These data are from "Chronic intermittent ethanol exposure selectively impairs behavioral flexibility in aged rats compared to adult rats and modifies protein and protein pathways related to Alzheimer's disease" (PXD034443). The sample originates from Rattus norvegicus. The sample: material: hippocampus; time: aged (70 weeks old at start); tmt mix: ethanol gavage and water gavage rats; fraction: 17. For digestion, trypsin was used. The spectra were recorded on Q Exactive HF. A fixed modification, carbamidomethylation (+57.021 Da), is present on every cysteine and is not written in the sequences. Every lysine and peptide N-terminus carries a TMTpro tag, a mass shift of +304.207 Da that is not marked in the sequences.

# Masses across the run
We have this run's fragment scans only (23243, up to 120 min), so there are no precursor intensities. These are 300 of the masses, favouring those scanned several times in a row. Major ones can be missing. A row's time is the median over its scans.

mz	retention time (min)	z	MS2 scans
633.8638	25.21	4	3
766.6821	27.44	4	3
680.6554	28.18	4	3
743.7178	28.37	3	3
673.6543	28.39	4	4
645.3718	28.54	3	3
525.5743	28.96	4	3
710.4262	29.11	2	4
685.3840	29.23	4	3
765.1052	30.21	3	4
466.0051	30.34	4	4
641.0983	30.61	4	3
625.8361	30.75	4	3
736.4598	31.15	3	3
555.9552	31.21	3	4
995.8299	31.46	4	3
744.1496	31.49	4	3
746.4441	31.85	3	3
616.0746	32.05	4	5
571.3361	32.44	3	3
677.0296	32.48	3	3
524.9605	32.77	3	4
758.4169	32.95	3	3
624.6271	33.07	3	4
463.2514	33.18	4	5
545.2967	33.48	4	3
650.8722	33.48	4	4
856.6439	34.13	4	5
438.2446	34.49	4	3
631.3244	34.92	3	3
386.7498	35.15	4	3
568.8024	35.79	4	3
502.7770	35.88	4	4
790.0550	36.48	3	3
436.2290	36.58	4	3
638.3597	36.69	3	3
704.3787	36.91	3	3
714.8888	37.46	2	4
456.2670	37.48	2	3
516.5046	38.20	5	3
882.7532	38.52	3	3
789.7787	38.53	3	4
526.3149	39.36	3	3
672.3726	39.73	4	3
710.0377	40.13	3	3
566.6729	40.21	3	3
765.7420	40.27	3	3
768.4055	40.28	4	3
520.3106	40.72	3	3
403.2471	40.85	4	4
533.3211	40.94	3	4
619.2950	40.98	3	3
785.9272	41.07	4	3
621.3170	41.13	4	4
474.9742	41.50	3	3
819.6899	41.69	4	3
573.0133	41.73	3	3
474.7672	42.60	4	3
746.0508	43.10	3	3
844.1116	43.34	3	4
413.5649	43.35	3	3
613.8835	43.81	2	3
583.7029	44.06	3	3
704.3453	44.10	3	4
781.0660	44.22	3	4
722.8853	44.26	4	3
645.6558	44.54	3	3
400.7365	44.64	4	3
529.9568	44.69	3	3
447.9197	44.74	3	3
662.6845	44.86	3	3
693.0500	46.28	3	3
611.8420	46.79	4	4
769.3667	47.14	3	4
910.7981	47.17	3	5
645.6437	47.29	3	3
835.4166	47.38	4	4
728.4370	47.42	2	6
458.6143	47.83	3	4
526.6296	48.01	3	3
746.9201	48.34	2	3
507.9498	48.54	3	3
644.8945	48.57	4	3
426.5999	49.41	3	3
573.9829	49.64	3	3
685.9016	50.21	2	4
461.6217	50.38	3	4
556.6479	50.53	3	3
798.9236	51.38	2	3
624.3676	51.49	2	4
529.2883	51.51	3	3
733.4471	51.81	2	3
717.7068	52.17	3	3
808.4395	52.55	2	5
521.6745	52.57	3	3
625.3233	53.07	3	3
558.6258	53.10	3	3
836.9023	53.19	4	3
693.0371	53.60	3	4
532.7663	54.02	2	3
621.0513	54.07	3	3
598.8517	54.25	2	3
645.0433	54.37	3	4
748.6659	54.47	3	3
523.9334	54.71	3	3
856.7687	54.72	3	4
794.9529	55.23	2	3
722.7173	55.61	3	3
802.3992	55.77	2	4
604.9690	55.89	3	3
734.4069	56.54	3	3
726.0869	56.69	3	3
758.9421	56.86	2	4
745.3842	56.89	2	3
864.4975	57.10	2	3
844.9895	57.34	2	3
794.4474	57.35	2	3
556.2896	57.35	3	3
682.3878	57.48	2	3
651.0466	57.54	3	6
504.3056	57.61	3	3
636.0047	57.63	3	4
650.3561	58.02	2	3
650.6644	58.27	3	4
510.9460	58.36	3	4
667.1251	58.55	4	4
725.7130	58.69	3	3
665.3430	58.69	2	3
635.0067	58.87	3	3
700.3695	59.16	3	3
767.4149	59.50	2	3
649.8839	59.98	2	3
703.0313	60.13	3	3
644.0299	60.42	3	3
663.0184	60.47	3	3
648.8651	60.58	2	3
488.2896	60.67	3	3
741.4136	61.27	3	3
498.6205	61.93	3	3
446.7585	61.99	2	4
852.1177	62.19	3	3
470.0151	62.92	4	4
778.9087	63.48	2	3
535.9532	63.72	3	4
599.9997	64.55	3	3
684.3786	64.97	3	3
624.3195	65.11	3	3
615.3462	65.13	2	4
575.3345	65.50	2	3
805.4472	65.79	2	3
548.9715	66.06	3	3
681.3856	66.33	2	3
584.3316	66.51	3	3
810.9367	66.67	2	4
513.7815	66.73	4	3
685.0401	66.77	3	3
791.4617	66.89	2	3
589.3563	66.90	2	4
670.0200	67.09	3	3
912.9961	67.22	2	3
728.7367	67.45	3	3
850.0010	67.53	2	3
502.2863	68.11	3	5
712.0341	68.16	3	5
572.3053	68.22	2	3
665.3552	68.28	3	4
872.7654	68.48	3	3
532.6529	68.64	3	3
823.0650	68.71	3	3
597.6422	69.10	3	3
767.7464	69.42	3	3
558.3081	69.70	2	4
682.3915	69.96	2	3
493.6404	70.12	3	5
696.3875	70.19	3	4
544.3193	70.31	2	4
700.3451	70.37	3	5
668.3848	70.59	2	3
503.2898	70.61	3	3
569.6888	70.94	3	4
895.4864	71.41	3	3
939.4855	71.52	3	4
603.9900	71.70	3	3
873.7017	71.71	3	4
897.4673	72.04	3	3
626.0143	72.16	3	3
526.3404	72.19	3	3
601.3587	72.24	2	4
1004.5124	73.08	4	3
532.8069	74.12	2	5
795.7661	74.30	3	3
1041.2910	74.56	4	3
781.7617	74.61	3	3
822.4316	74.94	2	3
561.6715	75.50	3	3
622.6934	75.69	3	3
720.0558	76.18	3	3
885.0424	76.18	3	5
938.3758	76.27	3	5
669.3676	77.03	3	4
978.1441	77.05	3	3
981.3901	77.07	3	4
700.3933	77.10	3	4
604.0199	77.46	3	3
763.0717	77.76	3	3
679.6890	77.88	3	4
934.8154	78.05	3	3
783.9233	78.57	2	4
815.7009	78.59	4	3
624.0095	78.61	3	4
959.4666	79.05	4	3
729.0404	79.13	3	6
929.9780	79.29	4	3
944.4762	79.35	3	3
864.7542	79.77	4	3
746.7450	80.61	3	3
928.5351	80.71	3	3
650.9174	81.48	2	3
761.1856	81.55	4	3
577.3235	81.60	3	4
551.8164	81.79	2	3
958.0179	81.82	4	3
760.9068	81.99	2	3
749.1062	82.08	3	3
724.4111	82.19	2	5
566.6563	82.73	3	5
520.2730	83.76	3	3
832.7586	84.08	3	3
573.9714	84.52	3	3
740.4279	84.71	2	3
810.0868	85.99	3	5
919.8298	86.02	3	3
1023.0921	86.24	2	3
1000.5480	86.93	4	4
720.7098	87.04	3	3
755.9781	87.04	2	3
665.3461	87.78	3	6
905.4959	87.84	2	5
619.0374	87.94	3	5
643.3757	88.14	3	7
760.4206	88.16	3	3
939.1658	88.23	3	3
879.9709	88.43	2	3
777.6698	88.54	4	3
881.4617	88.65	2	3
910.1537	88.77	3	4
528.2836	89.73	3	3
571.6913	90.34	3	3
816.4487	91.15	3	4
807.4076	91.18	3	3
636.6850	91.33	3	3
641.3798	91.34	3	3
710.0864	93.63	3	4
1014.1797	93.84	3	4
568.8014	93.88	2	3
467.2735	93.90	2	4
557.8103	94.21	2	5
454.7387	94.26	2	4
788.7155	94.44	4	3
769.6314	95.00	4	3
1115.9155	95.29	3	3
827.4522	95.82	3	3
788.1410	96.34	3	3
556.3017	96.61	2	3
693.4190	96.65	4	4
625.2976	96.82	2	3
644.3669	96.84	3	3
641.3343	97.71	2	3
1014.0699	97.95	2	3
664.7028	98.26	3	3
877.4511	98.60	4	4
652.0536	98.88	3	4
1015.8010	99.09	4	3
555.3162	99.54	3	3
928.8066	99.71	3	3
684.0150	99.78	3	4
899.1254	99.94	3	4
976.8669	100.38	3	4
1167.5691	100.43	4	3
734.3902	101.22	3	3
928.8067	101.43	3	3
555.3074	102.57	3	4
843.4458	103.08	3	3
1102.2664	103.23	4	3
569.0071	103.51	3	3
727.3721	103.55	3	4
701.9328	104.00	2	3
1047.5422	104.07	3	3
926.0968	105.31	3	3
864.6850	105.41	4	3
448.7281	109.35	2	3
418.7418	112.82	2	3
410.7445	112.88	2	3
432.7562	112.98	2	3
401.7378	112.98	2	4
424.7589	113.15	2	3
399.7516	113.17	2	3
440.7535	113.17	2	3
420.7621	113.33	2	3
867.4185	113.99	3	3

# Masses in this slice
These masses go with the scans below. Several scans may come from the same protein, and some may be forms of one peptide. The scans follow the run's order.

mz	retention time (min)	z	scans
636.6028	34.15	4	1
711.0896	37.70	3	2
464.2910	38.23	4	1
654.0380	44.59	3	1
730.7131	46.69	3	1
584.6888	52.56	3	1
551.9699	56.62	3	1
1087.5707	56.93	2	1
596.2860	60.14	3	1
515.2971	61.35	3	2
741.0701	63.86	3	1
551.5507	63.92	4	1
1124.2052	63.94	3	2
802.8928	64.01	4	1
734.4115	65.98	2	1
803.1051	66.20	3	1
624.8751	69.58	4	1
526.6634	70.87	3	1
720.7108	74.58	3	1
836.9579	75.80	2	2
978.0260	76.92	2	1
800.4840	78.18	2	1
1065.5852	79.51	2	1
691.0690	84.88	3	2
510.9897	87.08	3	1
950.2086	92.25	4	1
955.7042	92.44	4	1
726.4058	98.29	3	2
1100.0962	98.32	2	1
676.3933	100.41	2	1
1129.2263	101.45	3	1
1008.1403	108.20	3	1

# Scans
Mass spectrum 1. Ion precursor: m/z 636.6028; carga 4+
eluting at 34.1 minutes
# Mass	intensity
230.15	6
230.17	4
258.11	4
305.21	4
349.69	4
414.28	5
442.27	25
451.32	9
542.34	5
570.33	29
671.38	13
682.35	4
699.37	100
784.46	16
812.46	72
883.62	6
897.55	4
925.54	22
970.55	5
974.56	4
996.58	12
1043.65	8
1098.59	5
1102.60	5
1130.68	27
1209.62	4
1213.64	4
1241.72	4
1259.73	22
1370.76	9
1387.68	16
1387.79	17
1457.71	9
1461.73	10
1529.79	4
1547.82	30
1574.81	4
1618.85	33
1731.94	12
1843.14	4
Peak assignments: 699.37 is b3, 812.46 is b4, 1618.85 is y8, 1547.82 is y7, 570.33 is b2, 1130.68 is y4, 442.27 is b1, 925.54 is b5, 1259.73 is y5, 1387.79 is y6, 784.46 is a4, 671.38 is a3, 1731.94 is y9, 996.58 is b6, 451.32 is y1, 1370.76 is y6-NH3, 1043.65 is y3, 883.62 is y2, 542.34 is a2, 414.28 is a1, 897.55 is a5, 305.21 is cleaved tag, 1241.72 is y5-H2O, 258.11 is int. QE, 682.35 is b3-NH3
Peptide: HQELLACQESCKK (99%)
Protein: Spectrin repeat containing nuclear envelope protein 1 (Syne1, A0ABK0LEP2)

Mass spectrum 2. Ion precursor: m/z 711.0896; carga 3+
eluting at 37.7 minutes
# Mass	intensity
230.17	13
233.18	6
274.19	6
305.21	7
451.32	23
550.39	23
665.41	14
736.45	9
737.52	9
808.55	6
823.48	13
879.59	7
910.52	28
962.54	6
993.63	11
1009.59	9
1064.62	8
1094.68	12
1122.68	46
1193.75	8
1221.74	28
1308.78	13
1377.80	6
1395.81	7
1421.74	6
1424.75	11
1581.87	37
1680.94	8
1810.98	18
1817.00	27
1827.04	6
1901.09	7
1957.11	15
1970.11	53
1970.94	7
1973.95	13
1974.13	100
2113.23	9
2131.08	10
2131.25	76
Peak assignments: 2131.25 is p, 1122.68 is b5, 1581.87 is b10, 1221.74 is b6, 910.52 is y6, 550.39 is y2, 451.32 is y1, 665.41 is y3, 1308.78 is b7, 823.48 is y5, 1094.68 is a5, 993.63 is b4, 736.45 is y4, 737.52 is b1, 1009.59 is y7, 1193.75 is a6, 1680.94 is b11, 1395.81 is b8, 879.59 is b3, 305.21 is cleaved tag, 1377.80 is b8-H2O, 808.55 is b2
Peptide: KAANEVSSADVK (99%)
Protein: Limbic system-associated membrane protein (Lsamp, Q62813)

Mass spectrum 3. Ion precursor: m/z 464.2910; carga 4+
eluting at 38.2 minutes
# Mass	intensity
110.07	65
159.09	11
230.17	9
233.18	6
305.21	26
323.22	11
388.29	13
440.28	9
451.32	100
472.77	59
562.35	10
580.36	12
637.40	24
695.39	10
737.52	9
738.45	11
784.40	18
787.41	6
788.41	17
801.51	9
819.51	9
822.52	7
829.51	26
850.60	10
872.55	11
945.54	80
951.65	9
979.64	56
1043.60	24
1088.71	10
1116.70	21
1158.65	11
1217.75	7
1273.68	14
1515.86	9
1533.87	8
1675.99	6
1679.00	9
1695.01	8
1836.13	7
Peak assignments: 451.32 is y1, 110.07 is imm. H, 979.64 is b3, 305.21 is cleaved tag, 637.40 is y2, 1116.70 is b4, 738.45 is y3, 159.09 is imm. W, 850.60 is b2, 1088.71 is a4, 951.65 is a3, 737.52 is b1, 1217.75 is b5
Peptide: KLEHTWK (99%)
Protein: Phosphatidylinositol 4-phosphate 5-kinase type-1 gamma (Pip5k1c, Q5I6B8)

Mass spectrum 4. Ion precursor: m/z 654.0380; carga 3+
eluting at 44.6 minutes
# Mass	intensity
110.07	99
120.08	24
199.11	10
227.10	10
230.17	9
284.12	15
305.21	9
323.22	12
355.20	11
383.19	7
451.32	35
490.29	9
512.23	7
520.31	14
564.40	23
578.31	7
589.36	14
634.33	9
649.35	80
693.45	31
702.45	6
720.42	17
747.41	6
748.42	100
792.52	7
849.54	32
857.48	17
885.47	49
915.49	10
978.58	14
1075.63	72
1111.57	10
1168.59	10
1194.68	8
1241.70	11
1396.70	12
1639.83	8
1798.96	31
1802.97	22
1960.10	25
Peak assignments: 748.42 is b5, 110.07 is imm. H, 649.35 is b4, 1075.63 is y7, 885.47 is b6, 451.32 is y1, 849.54 is y5, 693.45 is y3, 1960.10 is p, 564.40 is y2, 857.48 is a6, 720.42 is a5, 284.12 is int. PEG, 520.31 is b3, 978.58 is y6, 1396.70 is b11, 1111.57 is b8, 227.10 is int. PE, 1168.59 is b9, 199.11 is int. PE-CO, 305.21 is cleaved tag, 634.33 is b10^2+, 1194.68 is y8-H2O, 512.23 is int. PEGVE, 383.19 is int. PEGV, 792.52 is y4, 747.41 is y11-H2O^2+
Peptide: SGAEVHPEGVELK (99%)
Protein: Guanine nucleotide-exchange factor SEC12 (Preb, Q9WTV0)

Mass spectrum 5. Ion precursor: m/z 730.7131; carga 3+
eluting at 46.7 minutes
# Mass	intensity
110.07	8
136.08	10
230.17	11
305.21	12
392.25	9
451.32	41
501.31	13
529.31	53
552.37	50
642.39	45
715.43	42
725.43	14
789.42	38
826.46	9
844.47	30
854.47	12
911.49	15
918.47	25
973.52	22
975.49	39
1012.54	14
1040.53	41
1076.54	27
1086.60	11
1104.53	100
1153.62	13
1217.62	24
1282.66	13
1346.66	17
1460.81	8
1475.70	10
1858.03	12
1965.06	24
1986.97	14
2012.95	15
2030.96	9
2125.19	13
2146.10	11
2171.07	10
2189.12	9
Peak assignments: 1104.53 is b7, 529.31 is b2, 552.37 is y2, 642.39 is b3, 715.43 is y3, 1040.53 is b7-CH4SO, 451.32 is y1, 975.49 is b6, 789.42 is b4, 844.47 is y4, 1076.54 is a7, 918.47 is b5, 1217.62 is b8, 973.52 is y5, 1346.66 is b9, 911.49 is b6-CH4SO, 725.43 is b4-CH4SO, 501.31 is a2, 1282.66 is b9-CH4SO, 1153.62 is b8-CH4SO, 854.47 is b5-CH4SO, 305.21 is cleaved tag, 1086.60 is y6, 136.08 is imm. Y, 1475.70 is b10, 826.46 is y4-H2O, 392.25 is b1, 110.07 is imm. H
Peptide: SHLM[Oxidation]EGELEEYTK (99%)
Protein: Gamma-adducin (Add3, Q62847)

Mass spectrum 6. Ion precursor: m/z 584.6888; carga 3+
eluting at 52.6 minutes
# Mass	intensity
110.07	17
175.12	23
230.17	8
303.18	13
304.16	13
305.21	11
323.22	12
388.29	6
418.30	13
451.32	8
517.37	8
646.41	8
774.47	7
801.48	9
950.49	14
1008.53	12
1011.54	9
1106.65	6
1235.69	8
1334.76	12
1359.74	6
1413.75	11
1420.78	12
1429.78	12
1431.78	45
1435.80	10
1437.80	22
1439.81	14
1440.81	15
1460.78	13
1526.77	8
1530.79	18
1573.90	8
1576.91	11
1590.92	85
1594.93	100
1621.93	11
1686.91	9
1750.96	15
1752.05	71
Peak assignments: 1752.05 is p, 175.12 is y1, 304.16 is y2, 418.30 is b1, 1334.76 is y8, 305.21 is cleaved tag, 1235.69 is y7, 646.41 is b3, 517.37 is b2, 774.47 is b4, 1106.65 is y6
Peptide: LVEQLKEER (90%)
Protein: Luc7-like protein (Luc7l3, D3ZFB2)

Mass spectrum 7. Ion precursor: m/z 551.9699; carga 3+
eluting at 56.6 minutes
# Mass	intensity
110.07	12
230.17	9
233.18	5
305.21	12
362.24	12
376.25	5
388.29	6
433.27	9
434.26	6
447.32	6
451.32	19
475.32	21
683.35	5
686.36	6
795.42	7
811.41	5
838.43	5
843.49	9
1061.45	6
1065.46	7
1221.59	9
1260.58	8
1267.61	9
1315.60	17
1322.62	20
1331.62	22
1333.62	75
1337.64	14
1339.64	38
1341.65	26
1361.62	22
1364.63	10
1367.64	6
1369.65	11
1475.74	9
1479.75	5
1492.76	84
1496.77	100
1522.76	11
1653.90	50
Peak assignments: no assignments
Peptide: unknown

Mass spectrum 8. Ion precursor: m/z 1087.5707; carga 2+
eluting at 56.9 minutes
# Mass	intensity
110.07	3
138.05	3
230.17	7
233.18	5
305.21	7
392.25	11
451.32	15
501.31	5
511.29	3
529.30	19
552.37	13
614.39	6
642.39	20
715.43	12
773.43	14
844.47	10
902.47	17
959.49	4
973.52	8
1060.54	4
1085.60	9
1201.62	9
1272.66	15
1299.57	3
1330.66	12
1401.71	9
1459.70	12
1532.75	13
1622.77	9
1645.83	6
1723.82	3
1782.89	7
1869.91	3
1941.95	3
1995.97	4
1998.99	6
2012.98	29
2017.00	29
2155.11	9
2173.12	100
Relative to scan 5, the neutral mass is about 15.99 Da lighter. The peaks in common include scan 5's b1, b2, b3, y1, y2, y3, y4 and y5. Moved by the same mass: scan 5's b4 to 773.43, b5 to 902.47, b6 to 959.49, b8 to 1201.62, b9 to 1330.66.
Peak assignments: 642.39 is b3, 529.30 is b2, 902.47 is b5, 451.32 is y1, 1272.66 is y8, 773.43 is b4, 552.37 is y2, 1532.75 is y10, 715.43 is y3, 1459.70 is b10, 1330.66 is b9, 392.25 is b1, 844.47 is y4, 1401.71 is y9, 1201.62 is b8, 1622.77 is b11, 973.52 is y5, 1782.89 is y12, 305.21 is cleaved tag, 614.39 is a3, 1645.83 is y11, 501.31 is a2, 959.49 is b6, 1723.82 is b12, 511.29 is b2-H2O, 110.07 is imm. H
Peptide: SHLMEGELEEYTK (99%)
Protein: Gamma-adducin (Add3, Q62847)

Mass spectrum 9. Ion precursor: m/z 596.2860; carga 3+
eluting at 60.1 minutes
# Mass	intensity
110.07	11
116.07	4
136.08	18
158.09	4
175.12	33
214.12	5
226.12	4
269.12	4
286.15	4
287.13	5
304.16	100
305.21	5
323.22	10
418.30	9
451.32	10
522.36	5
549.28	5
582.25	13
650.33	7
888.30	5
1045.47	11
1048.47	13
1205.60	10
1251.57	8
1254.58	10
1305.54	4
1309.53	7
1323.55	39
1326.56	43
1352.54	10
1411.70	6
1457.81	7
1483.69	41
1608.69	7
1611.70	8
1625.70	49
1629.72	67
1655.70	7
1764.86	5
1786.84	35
Peak assignments: 304.16 is y2, 1483.69 is b10, 1786.84 is p, 175.12 is y1, 136.08 is imm. Y, 582.25 is y4, 1205.60 is b8, 418.30 is b1, 305.21 is cleaved tag, 287.13 is y2-NH3, 888.30 is y7-NH3, 286.15 is y2-H2O, 158.09 is y1-NH3
Peptide: IYTSIGEDYDER and a sodium ion in place of a proton (+21.982 Da), position not fixed by the fragments (40%)
Protein: Prohibitin 1 (Phb1, P67779), if the peptide is right

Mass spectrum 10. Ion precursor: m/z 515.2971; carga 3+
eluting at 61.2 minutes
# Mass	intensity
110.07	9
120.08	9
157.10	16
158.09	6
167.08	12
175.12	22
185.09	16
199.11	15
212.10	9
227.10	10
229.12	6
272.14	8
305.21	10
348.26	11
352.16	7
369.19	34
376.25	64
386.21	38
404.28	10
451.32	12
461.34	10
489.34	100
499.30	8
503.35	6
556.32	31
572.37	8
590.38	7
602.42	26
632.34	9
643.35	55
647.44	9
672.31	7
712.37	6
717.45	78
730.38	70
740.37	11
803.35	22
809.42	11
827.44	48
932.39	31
Peak assignments: 489.34 is b2, 717.45 is b4, 730.38 is y7, 376.25 is b1, 643.35 is y6, 827.44 is y8, 386.21 is y3, 369.19 is y3-NH3, 556.32 is y5, 602.42 is b3, 175.12 is y1, 157.10 is int. PS-CO, 185.09 is int. PS, 167.08 is int. PS-H2O, 809.42 is y8-H2O, 348.26 is a1, 461.34 is a2, 305.21 is cleaved tag, 212.10 is int. PN, 499.30 is y4, 272.14 is y2-NH3, 712.37 is y7-H2O, 229.12 is int. ID, 158.09 is y1-NH3
Peptide: ALIDPSSGLPNR (99%)
Protein: Proteasome inhibitor PI31 subunit (Psmf1, Q5XIU5)

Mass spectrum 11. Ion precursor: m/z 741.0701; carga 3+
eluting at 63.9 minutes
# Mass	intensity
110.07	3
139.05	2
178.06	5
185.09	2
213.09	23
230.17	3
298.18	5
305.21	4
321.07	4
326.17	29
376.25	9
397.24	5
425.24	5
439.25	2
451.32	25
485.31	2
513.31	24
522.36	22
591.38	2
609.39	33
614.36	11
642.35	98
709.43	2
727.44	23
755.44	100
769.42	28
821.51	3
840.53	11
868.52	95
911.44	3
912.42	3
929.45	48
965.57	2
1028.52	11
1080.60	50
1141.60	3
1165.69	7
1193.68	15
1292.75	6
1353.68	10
Peak assignments: 755.44 is b4, 642.35 is b3, 868.52 is b5, 1080.60 is b7, 929.45 is y5, 609.39 is y3, 326.17 is int. LPD, 769.42 is y4, 451.32 is y1, 513.31 is b2, 213.09 is int. PD, 727.44 is a4, 522.36 is y2, 1193.68 is b8, 840.53 is a5, 1028.52 is y6, 614.36 is a3, 1353.68 is y9, 376.25 is b1, 1165.69 is a8, 1292.75 is b9, 425.24 is int. PDLV, 321.07 is int. CC, 305.21 is cleaved tag, 912.42 is y5-NH3, 110.07 is imm. H, 911.44 is y5-H2O, 1141.60 is y7, 439.25 is int. ILPD, 185.09 is int. PD-CO, 485.31 is a2, 591.38 is y3-H2O, 965.57 is b6
Peptide: AHEILPDLVCCSAK (99%)
Protein: T-complex protein 1 subunit theta (Cct8, D4ACB8)

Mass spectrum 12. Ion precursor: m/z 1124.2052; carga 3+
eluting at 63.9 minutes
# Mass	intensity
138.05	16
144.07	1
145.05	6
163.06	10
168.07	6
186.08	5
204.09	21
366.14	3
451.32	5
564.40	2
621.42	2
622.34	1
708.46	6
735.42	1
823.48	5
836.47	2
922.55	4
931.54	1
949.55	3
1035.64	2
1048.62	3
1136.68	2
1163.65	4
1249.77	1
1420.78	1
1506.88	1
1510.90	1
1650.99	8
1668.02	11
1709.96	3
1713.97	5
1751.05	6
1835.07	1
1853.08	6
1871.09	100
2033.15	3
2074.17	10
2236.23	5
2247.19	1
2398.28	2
Peak assignments: 1871.09 is Y1, 204.09 is oxonium HexNAc, 138.05 is oxonium HexNAc fragment, 1668.02 is Y0, 2074.17 is Y2, 168.07 is oxonium HexNAc-2H2O, 708.46 is y4, 451.32 is y1, 2236.23 is Y3, 186.08 is oxonium HexNAc-H2O, 823.48 is y5, 922.55 is y6, 366.14 is oxonium HexHexNAc, 621.42 is y3, 1136.68 is y8, 1035.64 is y7, 2398.28 is Y4, 564.40 is y2, 144.07 is oxonium HexNAc fragment, 1249.77 is y9
Peptide: N[Glycan:HexNAc2Hex8]LTIVDSGLK (90%)
Protein: BDNF/NT-3 growth factors receptor (Ntrk2, Q63604)

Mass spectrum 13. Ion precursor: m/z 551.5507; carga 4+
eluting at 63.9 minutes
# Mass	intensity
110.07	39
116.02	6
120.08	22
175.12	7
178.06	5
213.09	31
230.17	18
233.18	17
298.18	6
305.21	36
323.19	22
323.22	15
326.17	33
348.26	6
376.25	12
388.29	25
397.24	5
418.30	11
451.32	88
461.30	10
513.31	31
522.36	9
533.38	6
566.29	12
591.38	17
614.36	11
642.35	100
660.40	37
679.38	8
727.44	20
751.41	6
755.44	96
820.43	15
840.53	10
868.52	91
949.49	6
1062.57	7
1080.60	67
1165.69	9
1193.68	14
Relative to scan 11, the neutral mass is about 18.01 Da lighter. Shared peaks include that scan's b2, b3, b4, b5, b7, b8, y1 and y2. Shifted by that mass: scan 11's y3 to 591.38, y4 to 751.41.
Peak assignments: 642.35 is b3, 755.44 is b4, 868.52 is b5, 451.32 is y1, 1080.60 is b7, 110.07 is imm. H, 305.21 is cleaved tag, 326.17 is int. LPD, 213.09 is int. PD, 513.31 is b2, 727.44 is a4, 591.38 is y3, 1193.68 is b8, 376.25 is b1, 614.36 is a3, 840.53 is a5, 1165.69 is a8, 522.36 is y2, 348.26 is a1, 751.41 is y4
Peptide: AHEILPDLVCCS[Dehydrated]AK (90%)
Protein: T-complex protein 1 subunit theta (Cct8, D4ACB8)

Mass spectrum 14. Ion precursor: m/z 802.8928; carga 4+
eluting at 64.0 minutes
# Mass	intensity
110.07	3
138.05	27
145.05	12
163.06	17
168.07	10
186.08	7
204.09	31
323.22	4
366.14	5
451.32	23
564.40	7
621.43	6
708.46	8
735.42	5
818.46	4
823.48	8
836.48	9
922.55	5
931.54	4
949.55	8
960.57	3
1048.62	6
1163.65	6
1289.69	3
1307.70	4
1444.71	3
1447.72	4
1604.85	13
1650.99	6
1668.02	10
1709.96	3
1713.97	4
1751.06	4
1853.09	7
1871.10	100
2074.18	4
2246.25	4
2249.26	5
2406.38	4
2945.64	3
Peak assignments: 1871.10 is Y1, 204.09 is oxonium HexNAc, 138.05 is oxonium HexNAc fragment, 451.32 is y1, 168.07 is oxonium HexNAc-2H2O, 1668.02 is Y0, 823.48 is y5, 708.46 is y4, 186.08 is oxonium HexNAc-H2O, 564.40 is y2, 621.43 is y3, 922.55 is y6, 366.14 is oxonium HexHexNAc, 2074.18 is Y2, 960.57 is b6
Peptide: N[Glycan:HexNAc2Hex7]LTIVDSGLK (90%)
Protein: BDNF/NT-3 growth factors receptor (Ntrk2, Q63604)

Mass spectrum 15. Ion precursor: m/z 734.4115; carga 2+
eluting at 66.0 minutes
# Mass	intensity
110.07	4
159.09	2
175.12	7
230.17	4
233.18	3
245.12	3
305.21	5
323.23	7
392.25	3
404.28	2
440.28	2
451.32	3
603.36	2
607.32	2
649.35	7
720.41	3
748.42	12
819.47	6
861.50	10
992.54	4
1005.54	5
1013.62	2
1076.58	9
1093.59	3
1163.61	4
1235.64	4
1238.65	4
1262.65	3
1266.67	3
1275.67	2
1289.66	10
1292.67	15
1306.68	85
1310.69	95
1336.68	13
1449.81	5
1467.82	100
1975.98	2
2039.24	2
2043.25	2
Peak assignments: 1467.82 is p, 748.42 is b5, 861.50 is b6, 1076.58 is y10, 649.35 is b4, 175.12 is y1, 819.47 is y7, 1005.54 is y9, 305.21 is cleaved tag, 992.54 is b7, 392.25 is b1, 1093.59 is b8, 720.41 is y6, 245.12 is y2-NH3, 607.32 is y5
Peptide: SAGEVLMTISR (99%)
Protein: WD repeat and FYVE domain-containing protein 3 (Wdfy3, A0A8I6A7K7)

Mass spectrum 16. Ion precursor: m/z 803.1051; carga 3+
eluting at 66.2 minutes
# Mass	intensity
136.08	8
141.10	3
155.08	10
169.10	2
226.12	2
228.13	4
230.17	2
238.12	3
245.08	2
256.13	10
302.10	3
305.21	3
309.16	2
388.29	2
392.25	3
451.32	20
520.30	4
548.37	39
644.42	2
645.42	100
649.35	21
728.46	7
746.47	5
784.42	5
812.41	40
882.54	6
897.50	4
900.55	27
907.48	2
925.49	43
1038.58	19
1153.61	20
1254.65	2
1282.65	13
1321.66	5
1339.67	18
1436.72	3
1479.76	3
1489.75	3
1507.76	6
Peak assignments: 645.42 is y3, 925.49 is b5, 812.41 is b4, 548.37 is y2, 900.55 is y6, 649.35 is b3, 451.32 is y1, 1153.61 is b7, 1038.58 is b6, 1339.67 is b9, 1282.65 is b8, 155.08 is int. GP, 256.13 is int. PGT, 136.08 is imm. Y, 728.46 is y4-H2O, 882.54 is y6-H2O, 1507.76 is b11, 746.47 is y4, 784.42 is a4, 1321.66 is b9-H2O, 520.30 is b2, 897.50 is a5, 305.21 is cleaved tag, 1489.75 is b11-H2O, 1479.76 is a11, 302.10 is int. DEG, 392.25 is b1, 1436.72 is b10, 141.10 is int. PA-CO, 238.12 is int. PGT-H2O, 245.08 is int. DE, 907.48 is b5-H2O, 169.10 is int. PA, 226.12 is int. GPA, 1254.65 is a8
Peptide: SQEYLLDEGPAPGTPPK (99%)
Protein: Caskin-1 (Caskin1, Q8VHK2)

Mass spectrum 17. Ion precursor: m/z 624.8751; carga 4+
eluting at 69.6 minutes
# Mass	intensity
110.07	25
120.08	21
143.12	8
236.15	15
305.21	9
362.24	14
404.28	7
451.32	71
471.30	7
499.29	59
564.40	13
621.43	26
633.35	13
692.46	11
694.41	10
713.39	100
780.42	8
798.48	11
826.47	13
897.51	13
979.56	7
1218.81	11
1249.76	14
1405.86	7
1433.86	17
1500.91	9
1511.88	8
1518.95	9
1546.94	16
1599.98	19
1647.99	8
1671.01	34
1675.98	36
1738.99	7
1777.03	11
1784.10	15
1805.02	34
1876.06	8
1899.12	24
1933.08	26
Peak assignments: 713.39 is b4, 451.32 is y1, 499.29 is b2, 1675.98 is b13, 1805.02 is b14, 1671.01 is y13, 1933.08 is b16, 621.43 is y3, 110.07 is imm. H, 1899.12 is y15, 1599.98 is y12, 1433.86 is b11, 1546.94 is b12, 1784.10 is y14, 362.24 is b1, 564.40 is y2, 897.51 is b6, 826.47 is b5, 1777.03 is a14, 692.46 is y4, 798.48 is a5, 1500.91 is y11, 305.21 is cleaved tag, 1518.95 is a12, 1876.06 is b15, 1647.99 is a13, 471.30 is a2, 1405.86 is a11
Peptide: GHVDIAVARPLIEEAGLK (99%)
Protein: WD repeat and FYVE domain-containing protein 3 (Wdfy3, A0A8I6A7K7)

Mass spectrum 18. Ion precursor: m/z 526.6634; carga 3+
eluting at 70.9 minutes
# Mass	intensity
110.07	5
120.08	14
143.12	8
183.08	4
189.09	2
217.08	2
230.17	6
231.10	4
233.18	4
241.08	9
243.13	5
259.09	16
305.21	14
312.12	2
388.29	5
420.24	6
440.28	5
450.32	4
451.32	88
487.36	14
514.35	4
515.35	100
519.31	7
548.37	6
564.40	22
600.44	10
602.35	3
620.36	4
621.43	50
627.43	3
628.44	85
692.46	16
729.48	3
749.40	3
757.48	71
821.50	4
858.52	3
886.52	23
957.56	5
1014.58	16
Compared with scan 17, this peptide measures about 918.50 Da lighter. The peaks in common include that scan's y1, y2, y3 and y4. Shifted by that mass: scan 17's b11 to 515.35 (b2 here), b12 to 628.44 (b3 here), b13 to 757.48 (b4 here), b14 to 886.52 (b5 here), b15 to 957.56 (b6 here).
Peak assignments: 515.35 is b2, 451.32 is y1, 628.44 is b3, 757.48 is b4, 621.43 is y3, 886.52 is b5, 564.40 is y2, 1014.58 is b7, 692.46 is y4, 259.09 is int. EE, 305.21 is cleaved tag, 487.36 is a2, 600.44 is a3, 241.08 is int. EE-H2O, 243.13 is int. IE, 957.56 is b6, 821.50 is y5, 231.10 is int. EE-CO, 729.48 is a4, 858.52 is a5
Peptide: PLIEEAGLK (99%)
Protein: WD repeat and FYVE domain-containing protein 3 (Wdfy3, A0A8I6A7K7)

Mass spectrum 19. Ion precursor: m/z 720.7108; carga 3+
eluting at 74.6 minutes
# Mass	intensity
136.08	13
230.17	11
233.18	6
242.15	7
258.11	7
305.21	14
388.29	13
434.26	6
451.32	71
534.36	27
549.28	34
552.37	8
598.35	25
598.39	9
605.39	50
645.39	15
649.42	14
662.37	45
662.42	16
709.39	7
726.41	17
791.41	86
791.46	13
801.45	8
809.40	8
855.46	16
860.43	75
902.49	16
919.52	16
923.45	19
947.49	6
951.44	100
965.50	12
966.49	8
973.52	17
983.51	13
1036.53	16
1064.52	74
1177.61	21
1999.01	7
Peak assignments: 951.44 is b5, 791.41 is b4, 1064.52 is b6, 451.32 is y1, 662.37 is b3, 549.28 is b2, 534.36 is y2-CH4SO, 598.35 is y2, 1177.61 is b7, 923.45 is a5, 726.41 is y3, 855.46 is y4, 919.52 is y5-CH4SO, 1036.53 is a6, 662.42 is y3-CH4SO, 305.21 is cleaved tag, 983.51 is y5, 791.46 is y4-CH4SO, 965.50 is y5-H2O, 966.49 is y5-NH3, 258.11 is int. QE, 709.39 is y3-NH3, 242.15 is int. IQ, 434.26 is b1
Peptide: EDLECLIQEQM[Oxidation]K (99%)
Protein: Gamma-adducin (Add3, Q62847)

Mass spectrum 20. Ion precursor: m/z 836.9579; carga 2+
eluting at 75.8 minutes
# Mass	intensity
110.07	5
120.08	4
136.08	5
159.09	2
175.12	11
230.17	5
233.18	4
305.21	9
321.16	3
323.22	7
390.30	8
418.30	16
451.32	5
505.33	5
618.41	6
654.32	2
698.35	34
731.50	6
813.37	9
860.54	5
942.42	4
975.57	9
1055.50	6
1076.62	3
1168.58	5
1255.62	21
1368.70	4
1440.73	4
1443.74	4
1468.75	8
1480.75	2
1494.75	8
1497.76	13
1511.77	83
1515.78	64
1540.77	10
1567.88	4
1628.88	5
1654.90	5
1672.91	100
Peak assignments: 1672.91 is p, 698.35 is y6, 1255.62 is y11, 418.30 is b1, 175.12 is y1, 813.37 is y7, 975.57 is b6, 305.21 is cleaved tag, 390.30 is a1, 1055.50 is y9, 731.50 is b4, 618.41 is b3, 1168.58 is y10, 136.08 is imm. Y, 505.33 is b2, 860.54 is b5, 942.42 is y8, 321.16 is y2-NH3, 1076.62 is b7
Peptide: ISLLEDTTSAYR (99%)
Protein: Spectrin repeat containing nuclear envelope protein 1 (Syne1, A0ABK0LEP2)

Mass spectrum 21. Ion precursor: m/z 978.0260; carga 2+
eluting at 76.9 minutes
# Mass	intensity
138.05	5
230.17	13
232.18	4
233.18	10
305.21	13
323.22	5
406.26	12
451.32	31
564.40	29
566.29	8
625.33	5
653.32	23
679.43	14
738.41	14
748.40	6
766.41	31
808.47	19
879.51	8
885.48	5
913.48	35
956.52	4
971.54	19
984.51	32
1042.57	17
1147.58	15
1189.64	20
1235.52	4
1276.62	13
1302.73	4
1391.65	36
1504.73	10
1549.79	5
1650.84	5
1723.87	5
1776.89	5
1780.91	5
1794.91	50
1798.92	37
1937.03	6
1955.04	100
Peak assignments: 1955.04 is p, 1391.65 is b9, 913.48 is b5, 984.51 is b6, 451.32 is y1, 766.41 is b4, 564.40 is y2, 653.32 is b3, 1189.64 is y7, 971.54 is y5, 808.47 is y4, 1042.57 is y6, 1147.58 is b7, 679.43 is y3, 738.41 is a4, 305.21 is cleaved tag, 1276.62 is b8, 406.26 is b1, 1504.73 is b10, 566.29 is b2, 748.40 is b4-H2O, 885.48 is a5, 625.33 is a3, 1549.79 is y10, 1302.73 is y8, 956.52 is a6
Peptide: TCSIFAYEDIK (99%)
Protein: WD repeat and FYVE domain-containing protein 3 (Wdfy3, A0A8I6A7K7)

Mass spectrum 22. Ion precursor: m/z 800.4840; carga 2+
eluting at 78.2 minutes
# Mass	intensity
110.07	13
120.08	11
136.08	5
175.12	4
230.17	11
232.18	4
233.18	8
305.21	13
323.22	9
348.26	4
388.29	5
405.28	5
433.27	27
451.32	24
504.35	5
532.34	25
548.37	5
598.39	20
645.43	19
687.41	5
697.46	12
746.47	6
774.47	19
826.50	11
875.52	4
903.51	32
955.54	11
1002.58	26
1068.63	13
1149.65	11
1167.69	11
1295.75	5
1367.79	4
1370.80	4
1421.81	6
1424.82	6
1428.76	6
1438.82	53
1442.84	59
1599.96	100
Peak assignments: 1599.96 is p, 903.51 is b5, 433.27 is b1, 1002.58 is b6, 532.34 is b2, 451.32 is y1, 598.39 is y2, 645.43 is b3, 774.47 is b4, 305.21 is cleaved tag, 1068.63 is y6, 697.46 is y3, 120.08 is imm. F, 826.50 is y4, 955.54 is y5, 1149.65 is b7, 1167.69 is y7, 746.47 is a4, 504.35 is a2, 405.28 is a1, 875.52 is a5
Peptide: QVLEEVFK (99%)
Protein: WD repeat and FYVE domain-containing protein 3 (Wdfy3, A0A8I6A7K7)

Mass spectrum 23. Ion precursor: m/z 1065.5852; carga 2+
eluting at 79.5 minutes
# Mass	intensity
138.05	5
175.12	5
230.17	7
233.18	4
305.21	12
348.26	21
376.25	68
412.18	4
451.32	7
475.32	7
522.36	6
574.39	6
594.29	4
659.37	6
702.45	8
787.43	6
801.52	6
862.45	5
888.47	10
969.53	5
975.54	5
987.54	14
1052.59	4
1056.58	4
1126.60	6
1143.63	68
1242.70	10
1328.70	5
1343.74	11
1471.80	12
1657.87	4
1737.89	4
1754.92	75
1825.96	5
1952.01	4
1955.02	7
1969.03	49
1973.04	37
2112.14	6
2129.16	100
Peak assignments: 1754.92 is y16, 376.25 is b1, 1143.63 is y10, 348.26 is a1, 987.54 is b7, 305.21 is cleaved tag, 1471.80 is y13, 1343.74 is y12, 888.47 is b6, 1242.70 is y11, 1126.60 is y10-NH3, 659.37 is b4, 787.43 is b5, 862.45 is y7, 175.12 is y1, 975.54 is y8, 969.53 is b7-H2O, 1737.89 is y16-NH3, 1056.58 is p-H2O^2+, 1657.87 is y15, 412.18 is int. PGEQ
Peptide: APGEQTVPALNLQNAFR (99%)
Protein: FACT complex subunit (Supt16h, D4A4J0)
Probably mixed in: AVVQVFEGTSGIDAK [z=2] - 451.32 is y1, 475.32 is b2, 522.36 is y2, 574.39 is b3, 702.45 is b4, 801.52 is b5, 1052.59 is y8, 1328.70 is y10

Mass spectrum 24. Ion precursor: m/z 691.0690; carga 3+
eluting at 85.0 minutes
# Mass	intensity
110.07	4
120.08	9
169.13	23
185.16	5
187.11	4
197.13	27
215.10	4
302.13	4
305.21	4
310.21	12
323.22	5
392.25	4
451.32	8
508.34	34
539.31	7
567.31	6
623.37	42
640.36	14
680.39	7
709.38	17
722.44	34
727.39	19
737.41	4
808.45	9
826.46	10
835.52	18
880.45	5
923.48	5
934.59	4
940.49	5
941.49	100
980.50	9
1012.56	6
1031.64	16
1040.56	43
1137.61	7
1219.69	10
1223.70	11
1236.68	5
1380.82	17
Peak assignments: 941.49 is b6, 1040.56 is b7, 623.37 is y3, 508.34 is y2, 722.44 is y4, 197.13 is int. VP, 169.13 is int. VP-CO, 727.39 is b4, 835.52 is y5, 709.38 is b4-H2O, 1031.64 is y7, 640.36 is b3, 310.21 is int. PVI, 826.46 is b5, 808.45 is b5-H2O, 120.08 is imm. F, 451.32 is y1, 539.31 is b2, 1137.61 is b8, 1012.56 is a7, 923.48 is b6-H2O, 1236.68 is b9, 305.21 is cleaved tag, 302.13 is int. SVD, 187.11 is int. SV, 934.59 is y6, 392.25 is b1, 215.10 is int. VD
Peptide: SFTSVDVPVIVN[Deamidated]GK (99%)
Protein: Gamma-adducin (Add3, Q62847)

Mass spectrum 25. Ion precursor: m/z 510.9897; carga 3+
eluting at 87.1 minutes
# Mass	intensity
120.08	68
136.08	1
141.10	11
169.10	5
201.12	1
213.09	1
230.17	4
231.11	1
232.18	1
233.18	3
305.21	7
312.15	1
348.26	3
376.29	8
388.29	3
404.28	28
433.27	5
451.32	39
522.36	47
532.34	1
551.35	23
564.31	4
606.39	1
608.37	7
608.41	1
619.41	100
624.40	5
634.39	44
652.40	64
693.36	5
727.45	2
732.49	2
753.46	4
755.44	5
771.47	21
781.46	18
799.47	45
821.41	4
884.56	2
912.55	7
Peak assignments: 619.41 is y3, 120.08 is imm. F, 652.40 is b3, 522.36 is y2, 799.47 is b4, 634.39 is b3-H2O, 451.32 is y1, 404.28 is b1, 551.35 is b2, 771.47 is a4, 781.46 is b4-H2O, 141.10 is int. PA-CO, 376.29 is a1, 305.21 is cleaved tag, 912.55 is b5, 624.40 is a3, 169.10 is int. PA, 884.56 is a5, 732.49 is y4
Peptide: VFTFLPAK (99%)
Protein: F-box protein 22 (Fbxo22, Q32Q88)

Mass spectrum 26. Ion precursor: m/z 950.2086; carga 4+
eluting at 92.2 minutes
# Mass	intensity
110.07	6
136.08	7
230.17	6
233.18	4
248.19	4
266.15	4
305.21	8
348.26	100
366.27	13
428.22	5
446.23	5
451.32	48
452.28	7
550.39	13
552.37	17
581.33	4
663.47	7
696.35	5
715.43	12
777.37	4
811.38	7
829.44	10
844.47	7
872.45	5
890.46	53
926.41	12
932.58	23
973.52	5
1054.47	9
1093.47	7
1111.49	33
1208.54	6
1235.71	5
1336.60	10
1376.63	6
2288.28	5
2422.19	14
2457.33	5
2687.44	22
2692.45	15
Relative to scan 8, the neutral mass is about 1623.68 Da heavier. Shared peaks include that scan's y1, y2, y3, y4 and y5.
Peak assignments: 451.32 is y1, 1111.49 is b7, 552.37 is y2, 2422.19 is y18, 926.41 is b5, 715.43 is y3, 1054.47 is b6, 305.21 is cleaved tag, 811.38 is b4, 452.28 is b1, 1093.47 is b7-H2O, 844.47 is y4, 136.08 is imm. Y, 1376.63 is b10, 110.07 is imm. H, 1208.54 is b8, 696.35 is b3, 973.52 is y5, 266.15 is int. PPA, 581.33 is b2
Peptide: FEDDDQGPPAPPNPFSHLMEGELEEYTK (99%)
Protein: Gamma-adducin (Add3, Q62847)

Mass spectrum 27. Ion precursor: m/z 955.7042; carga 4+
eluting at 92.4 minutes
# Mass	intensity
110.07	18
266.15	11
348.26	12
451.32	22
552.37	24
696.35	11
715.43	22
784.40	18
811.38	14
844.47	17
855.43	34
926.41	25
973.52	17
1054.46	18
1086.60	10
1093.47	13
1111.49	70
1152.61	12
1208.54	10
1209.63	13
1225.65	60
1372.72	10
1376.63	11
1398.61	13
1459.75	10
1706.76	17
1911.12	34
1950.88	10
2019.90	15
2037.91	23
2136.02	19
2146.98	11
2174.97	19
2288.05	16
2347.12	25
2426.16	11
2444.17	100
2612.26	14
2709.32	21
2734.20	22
Peak assignments: no assignments
Peptide: no reliable match

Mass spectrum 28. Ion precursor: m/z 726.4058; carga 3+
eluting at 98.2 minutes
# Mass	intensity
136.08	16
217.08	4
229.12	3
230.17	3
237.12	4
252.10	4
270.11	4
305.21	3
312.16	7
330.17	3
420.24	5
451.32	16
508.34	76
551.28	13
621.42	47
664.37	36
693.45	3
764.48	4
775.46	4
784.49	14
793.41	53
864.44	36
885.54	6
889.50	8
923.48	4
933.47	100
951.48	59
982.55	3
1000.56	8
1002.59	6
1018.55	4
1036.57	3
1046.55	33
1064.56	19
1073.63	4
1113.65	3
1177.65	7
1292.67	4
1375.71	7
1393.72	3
Peak assignments: 933.47 is b6-H2O, 508.34 is y2, 951.48 is b6, 793.41 is b4, 621.42 is y3, 664.37 is b3, 864.44 is b5, 1046.55 is b7-H2O, 1064.56 is b7, 451.32 is y1, 136.08 is imm. Y, 784.49 is y4, 551.28 is b2, 1000.56 is y6, 312.16 is int. LDT-H2O, 1177.65 is b8, 1375.71 is b10-H2O, 885.54 is y5, 420.24 is b1, 1292.67 is b9, 923.48 is a6, 217.08 is int. DT, 1036.57 is a7, 1113.65 is y7, 1393.72 is b10, 330.17 is int. LDT, 305.21 is cleaved tag, 982.55 is y6-H2O, 229.12 is int. LD
Peptide: DMLEASILDTYLGK (99%)
Protein: T-complex protein 1 subunit theta (Cct8, D4ACB8)

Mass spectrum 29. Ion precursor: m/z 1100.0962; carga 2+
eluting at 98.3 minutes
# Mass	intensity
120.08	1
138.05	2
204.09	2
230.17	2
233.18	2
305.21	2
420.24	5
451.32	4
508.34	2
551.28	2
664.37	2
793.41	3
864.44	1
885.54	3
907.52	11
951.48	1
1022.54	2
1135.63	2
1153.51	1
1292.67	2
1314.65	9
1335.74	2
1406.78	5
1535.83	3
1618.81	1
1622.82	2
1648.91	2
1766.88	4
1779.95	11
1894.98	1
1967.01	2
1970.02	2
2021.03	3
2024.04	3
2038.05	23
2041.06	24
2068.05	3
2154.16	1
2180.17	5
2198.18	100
Against scan 28, this peptide measures about 21.98 Da heavier. The peaks in common include that scan's b2, b3, b4, b5, b6, y1, y2 and y5. Moved by the same mass: scan 28's b9 to 1314.65, y6 to 1022.54, y7 to 1135.63.
Peak assignments: 1779.95 is y13, 1314.65 is b9, 1406.78 is y10, 420.24 is b1, 451.32 is y1, 1535.83 is y11, 793.41 is b4, 885.54 is y5, 1335.74 is y9, 551.28 is b2, 1648.91 is y12, 305.21 is cleaved tag, 664.37 is b3, 1022.54 is y6, 1135.63 is y7, 508.34 is y2, 864.44 is b5, 951.48 is b6
Peptide: DMLEASILDTYLGK with a sodium ion in place of a proton (+21.982 Da); the site is not settled (90%)
Protein: T-complex protein 1 subunit theta (Cct8, D4ACB8)

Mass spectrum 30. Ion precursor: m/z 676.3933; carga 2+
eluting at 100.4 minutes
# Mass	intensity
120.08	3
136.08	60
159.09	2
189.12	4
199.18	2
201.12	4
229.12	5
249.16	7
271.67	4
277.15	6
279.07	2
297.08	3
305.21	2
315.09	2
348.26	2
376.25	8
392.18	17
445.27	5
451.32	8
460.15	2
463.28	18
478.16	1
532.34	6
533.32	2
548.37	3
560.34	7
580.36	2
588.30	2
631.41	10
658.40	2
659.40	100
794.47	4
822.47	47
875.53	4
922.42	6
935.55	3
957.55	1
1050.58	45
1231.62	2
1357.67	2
Peak assignments: 659.40 is b4, 136.08 is imm. Y, 822.47 is b5, 1050.58 is b7, 463.28 is b2, 392.18 is int. YLD, 631.41 is a4, 376.25 is b1, 249.16 is int. YL-CO, 560.34 is b3, 532.34 is a3, 277.15 is int. YL, 445.27 is b2-H2O, 229.12 is int. LD, 794.47 is a5, 201.12 is int. LD-CO, 189.12 is y2, 935.55 is b6, 588.30 is int. PVYLD, 305.21 is cleaved tag, 348.26 is a1
Peptide: ASPVYLDILG (99%)
Protein: BDNF/NT-3 growth factors receptor (Ntrk2, Q63604)

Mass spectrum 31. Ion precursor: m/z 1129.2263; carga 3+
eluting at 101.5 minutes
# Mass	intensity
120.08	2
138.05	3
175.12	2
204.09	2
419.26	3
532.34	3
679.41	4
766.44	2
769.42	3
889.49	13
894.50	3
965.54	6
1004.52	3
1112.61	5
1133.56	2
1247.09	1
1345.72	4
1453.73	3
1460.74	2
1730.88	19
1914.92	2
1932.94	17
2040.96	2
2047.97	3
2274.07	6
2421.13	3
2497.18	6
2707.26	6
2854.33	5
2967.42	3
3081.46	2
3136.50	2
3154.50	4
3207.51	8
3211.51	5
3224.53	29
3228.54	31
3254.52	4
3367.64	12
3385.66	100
Peak assignments: 3385.66 is p, 1730.88 is y15, 1932.94 is y17, 889.49 is y8, 2274.07 is y20, 2497.18 is b19, 965.54 is b6, 2707.26 is y24, 1112.61 is b7, 2854.33 is y25, 1345.72 is y12, 679.41 is b3, 2967.42 is y26, 419.26 is b1, 532.34 is b2, 894.50 is b5, 1004.52 is y9, 2047.97 is y18, 2421.13 is y21, 1453.73 is b10, 2040.96 is b15, 175.12 is y1, 1133.56 is y10, 766.44 is b4, 3136.50 is b25-H2O, 120.08 is imm. F, 1460.74 is y13, 1914.92 is y17-H2O
Peptide: NLFSQAFPEDSDNRDVIEDTLGCLLGR (99%)
Protein: Spectrin repeat containing nuclear envelope protein 1 (Syne1, A0ABK0LEP2)

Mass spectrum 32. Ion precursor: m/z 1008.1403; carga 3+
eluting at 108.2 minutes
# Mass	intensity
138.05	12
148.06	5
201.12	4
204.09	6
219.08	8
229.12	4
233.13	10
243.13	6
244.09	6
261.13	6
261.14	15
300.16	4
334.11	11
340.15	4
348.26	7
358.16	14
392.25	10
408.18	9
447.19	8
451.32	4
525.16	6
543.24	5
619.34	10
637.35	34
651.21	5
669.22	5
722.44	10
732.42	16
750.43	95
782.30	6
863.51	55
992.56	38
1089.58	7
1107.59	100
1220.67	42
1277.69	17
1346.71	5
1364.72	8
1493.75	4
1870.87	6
Peak assignments: 1107.59 is b8, 750.43 is b5, 863.51 is b6, 1220.67 is b9, 992.56 is b7, 637.35 is b4, 1277.69 is b10, 732.42 is b5-H2O, 261.14 is y2, 358.16 is int. LED, 334.11 is int. DAM[Oxidation], 233.13 is int. M[Oxidation]L-CO, 619.34 is b4-H2O, 722.44 is a5, 392.25 is b1, 408.18 is y3, 219.08 is int. AM[Oxidation], 1364.72 is b11, 447.19 is int. LDAM[Oxidation], 1089.58 is b8-H2O, 261.13 is int. M[Oxidation]L, 244.09 is int. DQ, 243.13 is y2-H2O, 1870.87 is b15-H2O, 525.16 is int. M[Oxidation]FDD, 1346.71 is b11-H2O, 148.06 is y1, 1493.75 is b12-H2O, 201.12 is int. SI, 340.15 is int. LED-H2O, 229.12 is int. DI, 300.16 is int. DLA
Peptide: STGSILEDIGSM[Oxidation]FDDLADQLDAM[Oxidation]LE (99%)
Protein: Caskin-1 (Caskin1, Q8VHK2)

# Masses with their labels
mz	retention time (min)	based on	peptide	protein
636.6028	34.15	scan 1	HQELLACQESCKK	Syne1
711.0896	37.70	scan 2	KAANEVSSADVK	Lsamp
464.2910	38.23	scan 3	KLEHTWK	Pip5k1c
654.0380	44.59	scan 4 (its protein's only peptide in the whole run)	SGAEVHPEGVELK	Preb (rests on one peptide)
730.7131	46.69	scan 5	SHLM[Oxidation]EGELEEYTK	Add3
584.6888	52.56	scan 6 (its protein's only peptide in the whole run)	LVEQLKEER	Luc7l3 (rests on one peptide)
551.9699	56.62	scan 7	no label	-
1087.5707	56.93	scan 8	SHLMEGELEEYTK	Add3
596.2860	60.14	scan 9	IYTSIGEDYDER and a sodium ion in place of a proton (+21.982 Da), position not fixed by the fragments (only a guess)	Phb1, if the peptide is right
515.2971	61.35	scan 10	ALIDPSSGLPNR	Psmf1
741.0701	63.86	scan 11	AHEILPDLVCCSAK	Cct8
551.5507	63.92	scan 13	AHEILPDLVCCS[Dehydrated]AK	Cct8
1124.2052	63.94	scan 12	N[Glycan:HexNAc2Hex8]LTIVDSGLK	Ntrk2
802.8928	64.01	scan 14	N[Glycan:HexNAc2Hex7]LTIVDSGLK	Ntrk2
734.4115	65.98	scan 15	SAGEVLMTISR	Wdfy3
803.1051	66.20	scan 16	SQEYLLDEGPAPGTPPK	Caskin1
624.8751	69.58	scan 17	GHVDIAVARPLIEEAGLK	Wdfy3
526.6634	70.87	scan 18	PLIEEAGLK	Wdfy3
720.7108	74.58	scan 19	EDLECLIQEQM[Oxidation]K	Add3
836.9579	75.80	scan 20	ISLLEDTTSAYR	Syne1
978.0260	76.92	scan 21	TCSIFAYEDIK	Wdfy3
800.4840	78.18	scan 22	QVLEEVFK	Wdfy3
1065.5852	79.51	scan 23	APGEQTVPALNLQNAFR	Supt16h
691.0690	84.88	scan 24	SFTSVDVPVIVN[Deamidated]GK	Add3
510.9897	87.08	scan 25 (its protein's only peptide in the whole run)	VFTFLPAK	Fbxo22 (rests on one peptide)
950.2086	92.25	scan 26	FEDDDQGPPAPPNPFSHLMEGELEEYTK	Add3
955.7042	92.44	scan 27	no label	-
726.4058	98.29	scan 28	DMLEASILDTYLGK	Cct8
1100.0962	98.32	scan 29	DMLEASILDTYLGK and a sodium ion in place of a proton (+21.982 Da), position not fixed by the fragments	Cct8
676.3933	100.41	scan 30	ASPVYLDILG	Ntrk2
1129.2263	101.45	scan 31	NLFSQAFPEDSDNRDVIEDTLGCLLGR	Syne1
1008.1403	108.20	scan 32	STGSILEDIGSM[Oxidation]FDDLADQLDAM[Oxidation]LE	Caskin1

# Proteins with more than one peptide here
- Scans 1, 20 and 31: 3 peptides of Spectrin repeat containing nuclear envelope protein 1 (Syne1, A0ABK0LEP2). These scans cover residues 845-857, 4758-4769 and 6441-6467 of its 8820 residues.
- Scans 5, 8, 19, 24 and 26: 4 peptides of Gamma-adducin (Add3, Q62847). These scans cover residues 69-80, 540-567 and 618-631 of its 705 residues.
- Scans 11, 13, 28 and 29: 2 peptides of T-complex protein 1 subunit theta (Cct8, D4ACB8). These scans cover residues 139-152 and 491-504 of its 548 residues.
- Scans 12, 14 and 30: 2 peptides of BDNF/NT-3 growth factors receptor (Ntrk2, Q63604). These scans cover residues 95-104 and 812-821 of its 821 residues.
- Scans 15, 17, 18, 21 and 22: 5 peptides of WD repeat and FYVE domain-containing protein 3 (Wdfy3, A0A8I6A7K7). These scans cover residues 234-244, 2213-2220, 2229-2246 and 2606-2616 of its 3525 residues.
- Scans 16 and 32: 2 peptides of Caskin-1 (Caskin1, Q8VHK2). These scans cover residues 727-743 and 1406-1430 of its 1430 residues.